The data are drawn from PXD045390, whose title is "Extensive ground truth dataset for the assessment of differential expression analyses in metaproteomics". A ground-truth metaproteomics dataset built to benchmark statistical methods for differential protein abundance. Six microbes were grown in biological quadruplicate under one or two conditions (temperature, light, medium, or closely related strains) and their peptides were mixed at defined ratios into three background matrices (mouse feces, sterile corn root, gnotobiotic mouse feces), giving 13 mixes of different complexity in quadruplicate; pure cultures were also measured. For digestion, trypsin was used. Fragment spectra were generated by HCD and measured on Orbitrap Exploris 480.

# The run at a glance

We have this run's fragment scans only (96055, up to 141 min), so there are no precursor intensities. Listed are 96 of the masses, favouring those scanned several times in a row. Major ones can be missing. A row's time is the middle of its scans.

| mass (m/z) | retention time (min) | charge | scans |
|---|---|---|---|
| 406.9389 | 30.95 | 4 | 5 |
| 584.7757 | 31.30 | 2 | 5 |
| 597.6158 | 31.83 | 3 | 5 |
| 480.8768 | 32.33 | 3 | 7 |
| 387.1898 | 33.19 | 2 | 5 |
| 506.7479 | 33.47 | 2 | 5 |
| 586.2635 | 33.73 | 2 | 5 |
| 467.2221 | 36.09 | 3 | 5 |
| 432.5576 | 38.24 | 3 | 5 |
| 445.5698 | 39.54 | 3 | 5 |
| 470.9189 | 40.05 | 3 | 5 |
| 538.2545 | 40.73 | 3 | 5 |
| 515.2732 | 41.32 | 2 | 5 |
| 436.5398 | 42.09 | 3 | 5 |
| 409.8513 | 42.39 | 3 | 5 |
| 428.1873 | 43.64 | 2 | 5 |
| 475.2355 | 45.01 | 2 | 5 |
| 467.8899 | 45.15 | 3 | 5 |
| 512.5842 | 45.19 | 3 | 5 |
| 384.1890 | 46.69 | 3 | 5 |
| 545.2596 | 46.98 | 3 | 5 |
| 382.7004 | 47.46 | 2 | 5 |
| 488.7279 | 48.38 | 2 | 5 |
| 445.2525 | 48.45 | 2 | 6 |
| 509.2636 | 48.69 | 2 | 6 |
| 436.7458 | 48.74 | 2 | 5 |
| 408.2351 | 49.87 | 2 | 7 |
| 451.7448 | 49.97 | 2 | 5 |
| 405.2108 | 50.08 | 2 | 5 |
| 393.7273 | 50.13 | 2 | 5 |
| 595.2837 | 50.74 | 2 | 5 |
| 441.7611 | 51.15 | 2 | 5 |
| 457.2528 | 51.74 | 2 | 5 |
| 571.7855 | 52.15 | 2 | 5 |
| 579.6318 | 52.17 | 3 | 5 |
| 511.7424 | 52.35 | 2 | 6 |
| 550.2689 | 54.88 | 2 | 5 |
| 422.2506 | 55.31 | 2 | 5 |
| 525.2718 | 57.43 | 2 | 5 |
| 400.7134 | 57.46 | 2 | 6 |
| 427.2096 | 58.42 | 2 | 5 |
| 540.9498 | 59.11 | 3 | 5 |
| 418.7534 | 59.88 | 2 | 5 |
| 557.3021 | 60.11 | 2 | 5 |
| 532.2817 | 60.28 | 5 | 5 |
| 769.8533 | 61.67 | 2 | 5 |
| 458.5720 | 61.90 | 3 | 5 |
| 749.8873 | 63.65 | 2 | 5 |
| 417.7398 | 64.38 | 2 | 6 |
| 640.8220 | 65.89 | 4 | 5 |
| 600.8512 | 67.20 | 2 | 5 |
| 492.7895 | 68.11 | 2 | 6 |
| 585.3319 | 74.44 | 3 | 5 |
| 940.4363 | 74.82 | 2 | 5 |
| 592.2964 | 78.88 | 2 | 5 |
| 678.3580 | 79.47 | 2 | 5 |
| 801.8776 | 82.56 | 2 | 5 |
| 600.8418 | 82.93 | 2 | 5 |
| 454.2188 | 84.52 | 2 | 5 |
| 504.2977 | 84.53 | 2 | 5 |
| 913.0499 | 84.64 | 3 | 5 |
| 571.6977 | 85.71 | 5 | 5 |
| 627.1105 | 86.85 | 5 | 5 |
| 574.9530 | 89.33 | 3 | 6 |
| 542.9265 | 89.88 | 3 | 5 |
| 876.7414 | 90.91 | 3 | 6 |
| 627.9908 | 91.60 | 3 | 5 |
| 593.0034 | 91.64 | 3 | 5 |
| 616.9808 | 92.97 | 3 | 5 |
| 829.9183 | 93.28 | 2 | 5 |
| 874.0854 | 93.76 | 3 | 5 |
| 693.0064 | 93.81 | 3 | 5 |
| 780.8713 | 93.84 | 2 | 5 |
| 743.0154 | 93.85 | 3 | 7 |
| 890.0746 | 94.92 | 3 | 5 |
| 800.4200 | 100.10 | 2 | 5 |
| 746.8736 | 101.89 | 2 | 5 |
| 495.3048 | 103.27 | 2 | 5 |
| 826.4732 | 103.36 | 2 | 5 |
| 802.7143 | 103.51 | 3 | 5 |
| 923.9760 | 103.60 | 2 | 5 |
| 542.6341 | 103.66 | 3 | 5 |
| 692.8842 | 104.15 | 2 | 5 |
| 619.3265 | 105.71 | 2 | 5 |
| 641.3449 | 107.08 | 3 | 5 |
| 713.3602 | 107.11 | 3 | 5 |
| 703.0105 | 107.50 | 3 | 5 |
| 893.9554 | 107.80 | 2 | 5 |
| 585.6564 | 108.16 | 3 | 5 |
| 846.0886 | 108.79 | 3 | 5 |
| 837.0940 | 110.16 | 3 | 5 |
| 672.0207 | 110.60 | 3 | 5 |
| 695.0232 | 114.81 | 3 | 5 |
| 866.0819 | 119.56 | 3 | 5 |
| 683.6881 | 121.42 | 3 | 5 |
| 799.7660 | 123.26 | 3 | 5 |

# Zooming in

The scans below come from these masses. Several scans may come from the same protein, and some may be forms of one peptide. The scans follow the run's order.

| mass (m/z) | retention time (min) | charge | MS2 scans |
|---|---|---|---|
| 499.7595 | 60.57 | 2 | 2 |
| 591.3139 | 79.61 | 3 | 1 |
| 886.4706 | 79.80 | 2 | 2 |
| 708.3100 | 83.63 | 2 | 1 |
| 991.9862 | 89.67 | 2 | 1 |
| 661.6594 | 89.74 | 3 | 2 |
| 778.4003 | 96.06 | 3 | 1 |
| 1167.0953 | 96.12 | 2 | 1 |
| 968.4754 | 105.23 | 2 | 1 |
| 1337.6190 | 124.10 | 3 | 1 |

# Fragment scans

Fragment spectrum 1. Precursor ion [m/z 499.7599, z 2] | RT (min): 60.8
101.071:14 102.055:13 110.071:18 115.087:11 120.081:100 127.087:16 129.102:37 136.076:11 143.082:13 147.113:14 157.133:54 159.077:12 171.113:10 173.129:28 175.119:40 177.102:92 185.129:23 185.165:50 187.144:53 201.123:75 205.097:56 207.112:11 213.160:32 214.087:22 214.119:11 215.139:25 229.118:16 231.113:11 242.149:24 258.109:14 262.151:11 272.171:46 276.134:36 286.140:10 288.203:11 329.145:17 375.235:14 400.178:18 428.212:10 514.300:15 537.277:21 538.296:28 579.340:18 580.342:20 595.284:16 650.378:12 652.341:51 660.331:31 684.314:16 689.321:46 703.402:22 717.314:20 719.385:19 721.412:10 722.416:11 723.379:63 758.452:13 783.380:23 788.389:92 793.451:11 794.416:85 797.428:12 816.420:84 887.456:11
Shortlist:
1. GFAANYISR - 0.90
Protein: Pilus assembly protein (cpaD, Q1MMU8, Rhizobium johnstonii)
Peak annotations: F immonium (120.08), Y immonium (136.08), y1 (175.12), a2 (177.10), b2 (205.10), y2 (262.15), b3 (276.13), y3 (375.24), y4 (538.30), y5 (652.34), y6 (723.38), y7 (794.42)

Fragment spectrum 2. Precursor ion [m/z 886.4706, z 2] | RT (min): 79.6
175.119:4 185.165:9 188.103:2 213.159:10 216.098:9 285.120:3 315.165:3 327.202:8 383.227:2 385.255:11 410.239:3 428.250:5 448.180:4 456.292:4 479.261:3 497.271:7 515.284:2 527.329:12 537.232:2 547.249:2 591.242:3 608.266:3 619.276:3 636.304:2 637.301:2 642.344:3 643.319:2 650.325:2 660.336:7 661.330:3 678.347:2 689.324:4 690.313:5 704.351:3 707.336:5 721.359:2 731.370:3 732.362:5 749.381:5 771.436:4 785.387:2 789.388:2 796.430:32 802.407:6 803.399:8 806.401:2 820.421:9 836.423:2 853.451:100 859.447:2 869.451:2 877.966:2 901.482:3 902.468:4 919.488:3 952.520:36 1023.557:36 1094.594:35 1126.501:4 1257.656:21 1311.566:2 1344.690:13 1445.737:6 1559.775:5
Shortlist:
1. IVNTSYAAVGPGDAAPIR - 0.99
Protein: Pilus assembly protein (cpaD, Q1MMU8, Rhizobium johnstonii)
Peak annotations: y1 (175.12), a2 (185.17), NT-28 internal (188.10), b2 (213.16), NT internal (216.10), VNT internal (315.17), b3 (327.20), y3 (385.26), b4-18 (410.24), b4 (428.25), y4 (456.29), b5-18 (497.27), b5 (515.28), y5 (527.33), b6-18 (660.34), b6 (678.35), b7-18 (731.37), b7-17 (732.36), b7 (749.38), y8 (796.43), b8-18 (802.41), b8-17 (803.40), b8 (820.42), y9-17 (836.42), y9 (853.45), b9-18 (901.48), b9-17 (902.47), b9 (919.49), y10 (952.52), y11 (1023.56), y12 (1094.59), y13 (1257.66), y14 (1344.69), y15 (1445.74), y16 (1559.78)

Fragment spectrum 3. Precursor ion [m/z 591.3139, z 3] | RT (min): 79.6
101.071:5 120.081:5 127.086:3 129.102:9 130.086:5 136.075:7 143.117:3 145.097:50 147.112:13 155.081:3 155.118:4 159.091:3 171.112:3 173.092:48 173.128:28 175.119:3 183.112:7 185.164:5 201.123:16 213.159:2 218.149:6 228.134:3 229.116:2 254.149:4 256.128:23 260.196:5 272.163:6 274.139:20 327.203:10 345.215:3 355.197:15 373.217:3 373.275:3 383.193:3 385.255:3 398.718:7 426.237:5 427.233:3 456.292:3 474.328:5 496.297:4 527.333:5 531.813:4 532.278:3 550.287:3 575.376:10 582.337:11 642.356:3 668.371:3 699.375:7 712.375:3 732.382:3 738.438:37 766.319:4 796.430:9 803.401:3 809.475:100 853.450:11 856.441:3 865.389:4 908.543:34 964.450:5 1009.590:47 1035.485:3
The same neutral mass as scan 2, at another charge and at about the same time. The peaks in common include scan 2's b2, b3, y1, y3, y4, y5, y8 and y9.
Shortlist:
1. IVNTSYAAVGPGDAAPIR - 0.90
Protein: Pilus assembly protein (cpaD, Q1MMU8, Rhizobium johnstonii)
Peak annotations: Y immonium (136.08), y1 (175.12), a2 (185.16), b2 (213.16), b3 (327.20), y3 (385.26), y8^2 (398.72), y9^2 (427.23), y4 (456.29), y5 (527.33), y6 (642.36), y7 (699.38), y8 (796.43), b8-17 (803.40), y9 (853.45)
Further peaks fit a co-eluting peptide: TATVAYTTLLK (2+), giving y1 (147.11), b2 (173.09), y2 (260.20), b3 (274.14), y4 (474.33), y5 (575.38), y6 (738.44), y7 (809.48), y8 (908.54), y9 (1009.59)

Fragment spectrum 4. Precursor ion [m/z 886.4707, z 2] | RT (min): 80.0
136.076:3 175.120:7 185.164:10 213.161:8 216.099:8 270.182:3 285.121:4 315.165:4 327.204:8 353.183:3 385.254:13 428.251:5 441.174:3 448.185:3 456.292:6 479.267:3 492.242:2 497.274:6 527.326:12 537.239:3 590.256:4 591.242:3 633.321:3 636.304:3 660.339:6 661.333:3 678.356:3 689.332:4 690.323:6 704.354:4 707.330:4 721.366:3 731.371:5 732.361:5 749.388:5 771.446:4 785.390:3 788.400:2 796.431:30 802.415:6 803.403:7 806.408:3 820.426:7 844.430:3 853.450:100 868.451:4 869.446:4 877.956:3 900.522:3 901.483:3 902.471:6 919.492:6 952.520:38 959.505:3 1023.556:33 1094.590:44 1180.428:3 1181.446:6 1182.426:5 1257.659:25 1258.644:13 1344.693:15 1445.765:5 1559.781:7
The same precursor as scan 2 and at about the same time. Recurring here: scan 2's y9, y10, y11, y12, y13, y14, y15 and y16.
Shortlist:
1. IVNTSYAAVGPGDAAPIR - 0.99
Protein: Pilus assembly protein (cpaD, Q1MMU8, Rhizobium johnstonii)
Peak annotations: Y immonium (136.08), y1 (175.12), a2 (185.16), b2 (213.16), NT internal (216.10), VNT internal (315.17), b3 (327.20), y3 (385.25), b4 (428.25), y4 (456.29), b5-18 (497.27), y5 (527.33), b6-18 (660.34), b6 (678.36), b7-18 (731.37), b7-17 (732.36), b7 (749.39), y8 (796.43), b8-18 (802.42), b8-17 (803.40), b8 (820.43), y9 (853.45), precursor-17^2 (877.96), b9-18 (901.48), b9-17 (902.47), b9 (919.49), y10 (952.52), y11 (1023.56), y12 (1094.59), y13 (1257.66), y14 (1344.69), y15 (1445.77), y16 (1559.78)

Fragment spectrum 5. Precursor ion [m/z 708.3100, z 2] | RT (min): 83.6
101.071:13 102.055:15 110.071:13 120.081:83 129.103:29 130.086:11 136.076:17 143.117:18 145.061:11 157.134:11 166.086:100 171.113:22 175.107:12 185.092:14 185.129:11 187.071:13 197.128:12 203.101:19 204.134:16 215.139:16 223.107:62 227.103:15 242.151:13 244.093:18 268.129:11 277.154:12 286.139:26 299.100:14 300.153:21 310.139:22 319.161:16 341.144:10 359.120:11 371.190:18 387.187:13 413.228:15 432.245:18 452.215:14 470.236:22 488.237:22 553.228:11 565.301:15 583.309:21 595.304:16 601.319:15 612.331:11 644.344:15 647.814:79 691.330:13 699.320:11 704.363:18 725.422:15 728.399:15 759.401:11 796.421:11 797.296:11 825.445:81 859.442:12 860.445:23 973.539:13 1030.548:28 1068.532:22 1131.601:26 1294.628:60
Shortlist:
1. TTTTTIEDAGDSGF - 0.90
Protein: Pilus assembly protein (cpaD, Q1MMU8, Rhizobium johnstonii)
Peak annotations: E immonium (102.06), F immonium (120.08), y1 (166.09), a2 (175.11), b2-18 (185.09), b2 (203.10), y2 (223.11), DAG internal (244.09), b3-18 (286.14), y3 (310.14), DAGD internal (359.12), b4-18 (387.19), b5-18 (488.24), y6 (553.23), b6-18 (601.32), y8 (797.30)

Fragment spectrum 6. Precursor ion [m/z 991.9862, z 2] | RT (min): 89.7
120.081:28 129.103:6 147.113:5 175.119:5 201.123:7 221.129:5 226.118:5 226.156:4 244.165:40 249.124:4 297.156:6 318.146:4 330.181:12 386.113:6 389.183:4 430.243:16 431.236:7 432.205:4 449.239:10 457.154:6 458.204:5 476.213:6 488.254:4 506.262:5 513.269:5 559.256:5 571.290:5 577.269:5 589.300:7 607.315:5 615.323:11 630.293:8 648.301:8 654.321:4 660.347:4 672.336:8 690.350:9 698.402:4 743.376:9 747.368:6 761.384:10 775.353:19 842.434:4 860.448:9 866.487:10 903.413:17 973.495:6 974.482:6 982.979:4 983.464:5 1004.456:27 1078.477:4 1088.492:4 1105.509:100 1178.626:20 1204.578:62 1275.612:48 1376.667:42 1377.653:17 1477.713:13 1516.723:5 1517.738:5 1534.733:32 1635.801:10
Shortlist:
1. LSFTGTTAVTTQC(+57.02)GQWPK - 0.99
Protein: Pilus assembly protein (cpaD, Q1MMU8, Rhizobium johnstonii)
Peak annotations: F immonium (120.08), y1-18 (129.10), y1 (147.11), b2 (201.12), FT-28 internal (221.13), y2-18 (226.16), y2 (244.17), FT internal (249.12), b3-18 (330.18), y3 (430.24), b4 (449.24), b5-18 (488.25), b5 (506.26), b6-18 (589.30), b6 (607.32), y5 (615.32), b7-18 (690.35), b8-18 (761.38), y6 (775.35), b9-18 (860.45), y7 (903.41), precursor-18^2 (982.98), precursor-17^2 (983.46), y8 (1004.46), y9-17 (1088.49), y9 (1105.51), y10 (1204.58), y11 (1275.61), y12 (1376.67), y13 (1477.71), y14-18 (1516.72), y14-18 M+1 (1517.74), y14 (1534.73)

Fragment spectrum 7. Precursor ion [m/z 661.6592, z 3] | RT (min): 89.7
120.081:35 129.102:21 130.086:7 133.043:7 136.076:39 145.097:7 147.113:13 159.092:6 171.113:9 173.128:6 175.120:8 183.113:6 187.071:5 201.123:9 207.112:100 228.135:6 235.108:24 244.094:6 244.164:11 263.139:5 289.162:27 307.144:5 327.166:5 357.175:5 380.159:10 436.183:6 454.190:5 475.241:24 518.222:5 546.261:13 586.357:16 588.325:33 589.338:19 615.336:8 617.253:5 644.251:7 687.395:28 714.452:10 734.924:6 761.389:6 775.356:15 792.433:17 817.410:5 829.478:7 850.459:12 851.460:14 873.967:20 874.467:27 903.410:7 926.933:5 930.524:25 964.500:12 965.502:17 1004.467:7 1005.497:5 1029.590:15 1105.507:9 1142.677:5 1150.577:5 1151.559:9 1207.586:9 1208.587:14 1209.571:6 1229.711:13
The same neutral mass as scan 6, in a different charge state and at about the same time. Recurring here: that scan's b2, y1, y2, y6, y7, y8 and y9.
Shortlist:
1. LSFTGTTAVTTQC(+57.02)GQWPK - 0.90
Protein: Pilus assembly protein (cpaD, Q1MMU8, Rhizobium johnstonii)
Peak annotations: F immonium (120.08), y1-18 (129.10), y1-17 (130.09), C(cam) immonium (133.04), y1 (147.11), W immonium (159.09), a2 (173.13), b2-18 (183.11), b2 (201.12), y3-17^2 (207.11), y2 (244.16), b8-18 (761.39), y6 (775.36), y7 (903.41), y17-17^2 (926.93), y8 (1004.47), y9 (1105.51)
Further peaks fit a co-eluting peptide: LGGENYVLWGGR (2+), giving b2 (171.11), y1 (175.12), b3 (228.14), y3 (289.16), b4 (357.18), y4 (475.24), y5 (588.33), y6 (687.40), y7 (850.46), y8 (964.50), y11 (1207.59)

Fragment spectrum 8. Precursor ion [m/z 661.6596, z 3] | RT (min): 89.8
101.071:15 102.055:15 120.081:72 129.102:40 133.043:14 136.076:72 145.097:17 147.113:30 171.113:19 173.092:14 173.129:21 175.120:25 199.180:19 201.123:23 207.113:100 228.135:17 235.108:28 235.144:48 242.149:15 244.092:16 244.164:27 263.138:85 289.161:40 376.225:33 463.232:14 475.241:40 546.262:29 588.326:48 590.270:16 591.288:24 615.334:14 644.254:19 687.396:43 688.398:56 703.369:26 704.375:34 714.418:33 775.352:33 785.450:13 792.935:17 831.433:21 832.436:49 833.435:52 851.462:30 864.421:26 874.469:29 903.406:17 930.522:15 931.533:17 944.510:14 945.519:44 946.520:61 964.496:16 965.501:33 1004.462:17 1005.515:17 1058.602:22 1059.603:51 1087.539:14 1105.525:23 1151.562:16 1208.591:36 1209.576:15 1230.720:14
The same neutral mass as scan 6, in a different charge state and at about the same time. Recurring here: that scan's b2, y1, y2, y5, y6, y7, y8 and y9.
Shortlist:
1. LSFTGTTAVTTQC(+57.02)GQWPK - 0.90
Protein: Pilus assembly protein (cpaD, Q1MMU8, Rhizobium johnstonii)
Peak annotations: Q immonium (101.07), F immonium (120.08), y1-18 (129.10), C(cam) immonium (133.04), y1 (147.11), a2 (173.13), b2 (201.12), y3-17^2 (207.11), y2 (244.16), y5 (615.33), y6 (775.35), y7 (903.41), y8 (1004.46), y9 (1105.53)
Further peaks fit a co-eluting peptide: LGGENYVLWGGR (2+), giving b2 (171.11), y1 (175.12), b3 (228.14), y3 (289.16), y4 (475.24), y5 (588.33), y6 (687.40), y8 (964.50)

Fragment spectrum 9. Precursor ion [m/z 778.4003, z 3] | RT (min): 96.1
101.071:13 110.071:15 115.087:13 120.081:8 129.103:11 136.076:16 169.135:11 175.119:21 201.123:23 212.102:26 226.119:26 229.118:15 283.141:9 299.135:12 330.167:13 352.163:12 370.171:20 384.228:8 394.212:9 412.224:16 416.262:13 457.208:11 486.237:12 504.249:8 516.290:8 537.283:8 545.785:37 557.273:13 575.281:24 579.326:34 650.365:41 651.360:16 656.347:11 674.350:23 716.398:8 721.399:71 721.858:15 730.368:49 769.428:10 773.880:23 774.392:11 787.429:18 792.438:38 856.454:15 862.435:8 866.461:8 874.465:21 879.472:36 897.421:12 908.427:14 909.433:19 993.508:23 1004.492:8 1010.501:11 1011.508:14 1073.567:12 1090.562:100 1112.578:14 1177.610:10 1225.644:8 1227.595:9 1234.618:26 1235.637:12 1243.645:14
Shortlist:
1. ASGPVYVLSPQGSPNSAAAYQLR - 0.99
Protein: Pilus assembly protein (cpaD, Q1MMU8, Rhizobium johnstonii)
Peak annotations: Q immonium (101.07), Y immonium (136.08), y1 (175.12), LS internal (201.12), PN internal (212.10), PQ internal (226.12), PQG internal (283.14), SPN internal (299.14), SPQG internal (370.17), b5-18 (394.21), b5 (412.22), y3 (416.26), y10^2 (545.79), b6-18 (557.27), b6 (575.28), y4 (579.33), y5 (650.37), b7-18 (656.35), b7 (674.35), y6 (721.40), y14-17^2 (721.86), y14^2 (730.37), b8-18 (769.43), y15^2 (773.88), b8 (787.43), y7 (792.44), b9-18 (856.45), y8-17 (862.44), b9 (874.47), y8 (879.47), y9 (993.51), y10 (1090.56), y11 (1177.61), y12 (1234.62), b13 (1243.65)

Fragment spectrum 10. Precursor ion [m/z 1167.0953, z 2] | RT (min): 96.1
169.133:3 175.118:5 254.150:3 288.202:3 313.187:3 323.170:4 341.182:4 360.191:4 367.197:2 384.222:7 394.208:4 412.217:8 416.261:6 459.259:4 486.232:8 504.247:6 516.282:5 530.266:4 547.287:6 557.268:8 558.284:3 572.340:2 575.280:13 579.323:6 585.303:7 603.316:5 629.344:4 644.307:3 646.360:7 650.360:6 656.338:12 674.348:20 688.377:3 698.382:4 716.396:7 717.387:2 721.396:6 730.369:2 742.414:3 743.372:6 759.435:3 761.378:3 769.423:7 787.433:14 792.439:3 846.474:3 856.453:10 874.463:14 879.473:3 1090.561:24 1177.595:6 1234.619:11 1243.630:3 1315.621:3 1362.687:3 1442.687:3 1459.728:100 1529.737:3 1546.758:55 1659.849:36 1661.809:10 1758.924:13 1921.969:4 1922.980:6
The same neutral mass as scan 9, at another charge and at about the same time. Recurring here: scan 9's y5, y6, y7, y8, y10, y11, y12 and y14^2.
Shortlist:
1. ASGPVYVLSPQGSPNSAAAYQLR - 0.99
Protein: Pilus assembly protein (cpaD, Q1MMU8, Rhizobium johnstonii)
Peak annotations: y1 (175.12), GPV internal (254.15), y2 (288.20), SGPV internal (341.18), PVY internal (360.19), a5 (384.22), b5-18 (394.21), b5 (412.22), y3 (416.26), PVYV internal (459.26), a6 (547.29), b6-18 (557.27), PVYVL internal (572.34), b6 (575.28), y4 (579.32), y5 (650.36), b7-18 (656.34), b7 (674.35), y6 (721.40), y14^2 (730.37), a8 (759.44), b8-18 (769.42), b8 (787.43), y7 (792.44), a9 (846.47), b9-18 (856.45), b9 (874.46), y8 (879.47), y10 (1090.56), y11 (1177.60), y12 (1234.62), b13 (1243.63), y13 (1362.69), y14-17 (1442.69), y14 (1459.73), y15-17 (1529.74), y15 (1546.76), y16 (1659.85), y17 (1758.92), y18 (1921.97), y18 M+1 (1922.98)

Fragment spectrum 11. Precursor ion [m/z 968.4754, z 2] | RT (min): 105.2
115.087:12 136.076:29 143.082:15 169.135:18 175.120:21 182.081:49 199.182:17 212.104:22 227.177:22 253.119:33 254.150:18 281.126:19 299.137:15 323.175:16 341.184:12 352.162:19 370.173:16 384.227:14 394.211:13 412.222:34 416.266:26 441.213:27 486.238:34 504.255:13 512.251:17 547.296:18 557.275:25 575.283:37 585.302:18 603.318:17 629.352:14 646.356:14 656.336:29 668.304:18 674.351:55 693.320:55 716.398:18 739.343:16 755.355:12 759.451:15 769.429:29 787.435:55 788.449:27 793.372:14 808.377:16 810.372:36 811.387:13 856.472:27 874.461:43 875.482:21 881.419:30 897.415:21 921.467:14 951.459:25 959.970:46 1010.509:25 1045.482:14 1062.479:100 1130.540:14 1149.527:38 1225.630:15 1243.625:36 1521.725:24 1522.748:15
Against scan 10, this peptide measures about 397.24 Da lighter. Recurring here: that scan's b5, b6, b7, b8, b9 and b13. Moved by the same mass: scan 10's y4 to 182.08 (y1 here), y5 to 253.12 (y2 here), y10 to 693.32 (y7 here), y14 to 1062.48 (y11 here), y15 to 1149.53 (y12 here).
Shortlist:
1. ASGPVYVLSPQGSPNSAAAY - 0.90
Protein: Pilus assembly protein (cpaD, Q1MMU8, Rhizobium johnstonii)
Peak annotations: AA-28 internal (115.09), Y immonium (136.08), AA internal (143.08), y1 (182.08), PN internal (212.10), y2 (253.12), GPV internal (254.15), SPN-18 internal (281.13), SPN internal (299.14), SGPV internal (341.18), SPQG internal (370.17), a5 (384.23), b5-18 (394.21), b5 (412.22), PNSAA internal (441.21), b6-18 (557.28), b6 (575.28), a7 (646.36), b7-18 (656.34), b7 (674.35), y7 (693.32), b8-18 (769.43), b8 (787.44), b9-18 (856.47), b9 (874.46), precursor-17^2 (959.97), y11 (1062.48), y12 (1149.53), b13-18 (1225.63), b13 (1243.63)

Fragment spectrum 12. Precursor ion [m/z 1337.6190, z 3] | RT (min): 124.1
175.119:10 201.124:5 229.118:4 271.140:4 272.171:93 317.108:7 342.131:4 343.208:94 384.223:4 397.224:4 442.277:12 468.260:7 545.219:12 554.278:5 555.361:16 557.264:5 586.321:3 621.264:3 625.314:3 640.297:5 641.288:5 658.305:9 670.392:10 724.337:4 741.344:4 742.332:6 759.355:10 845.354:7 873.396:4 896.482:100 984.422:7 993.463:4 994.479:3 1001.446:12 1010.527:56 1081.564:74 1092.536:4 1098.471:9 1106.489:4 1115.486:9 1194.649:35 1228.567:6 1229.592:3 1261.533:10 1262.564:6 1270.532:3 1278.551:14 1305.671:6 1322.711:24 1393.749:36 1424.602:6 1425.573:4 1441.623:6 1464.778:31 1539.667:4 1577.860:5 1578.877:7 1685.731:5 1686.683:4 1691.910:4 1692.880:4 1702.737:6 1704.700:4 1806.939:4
Shortlist:
1. DISNDLTNQNYYNFGC(+57.02)ASQNNLAAQIANPEDLVAPR - 0.99
Protein: Pilus assembly protein (cpaD, Q1MMU8, Rhizobium johnstonii)
Peak annotations: y1 (175.12), a2 (201.12), b2 (229.12), AAQ internal (271.14), y2 (272.17), SND internal (317.11), PED internal (342.13), y3 (343.21), LAAQ internal (384.22), y4 (442.28), b5 (545.22), y5 (555.36), b6-18 (640.30), b6 (658.31), y6 (670.39), b7-18 (741.34), b7-17 (742.33), b7 (759.36), b8 (873.40), y8 (896.48), b9-17 (984.42), b9 (1001.45), y9 (1010.53), y10 (1081.56), b10-17 (1098.47), b10 (1115.49), y11 (1194.65), b11-17 (1261.53), b11 (1278.55), y12-17 (1305.67), y12 (1322.71), y13 (1393.75), b12-17 (1424.60), b12 (1441.62), y14 (1464.78), y15 (1577.86), y16 (1691.91), b14 (1702.74)

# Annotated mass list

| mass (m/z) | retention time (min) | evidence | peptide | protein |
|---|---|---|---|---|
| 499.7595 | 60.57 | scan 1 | GFAANYISR | cpaD |
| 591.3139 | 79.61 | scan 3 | IVNTSYAAVGPGDAAPIR | cpaD |
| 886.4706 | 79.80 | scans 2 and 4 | IVNTSYAAVGPGDAAPIR | cpaD |
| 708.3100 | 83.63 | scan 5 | TTTTTIEDAGDSGF | cpaD |
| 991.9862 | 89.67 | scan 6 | LSFTGTTAVTTQC(+57.02)GQWPK | cpaD |
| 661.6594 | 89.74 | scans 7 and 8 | LSFTGTTAVTTQC(+57.02)GQWPK | cpaD |
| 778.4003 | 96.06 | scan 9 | ASGPVYVLSPQGSPNSAAAYQLR | cpaD |
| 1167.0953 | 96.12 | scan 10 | ASGPVYVLSPQGSPNSAAAYQLR | cpaD |
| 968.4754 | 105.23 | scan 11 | ASGPVYVLSPQGSPNSAAAY | cpaD |
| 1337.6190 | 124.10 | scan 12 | DISNDLTNQNYYNFGC(+57.02)ASQNNLAAQIANPEDLVAPR | cpaD |

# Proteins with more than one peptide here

- Scans 1, 2, 3, 4, 5, 6, 7, 8, 9, 10, 11 and 12: 7 peptides of Pilus assembly protein (cpaD, Q1MMU8, Rhizobium johnstonii). These scans cover residues 99-130, 147-218 and 237-250 of its 250 residues.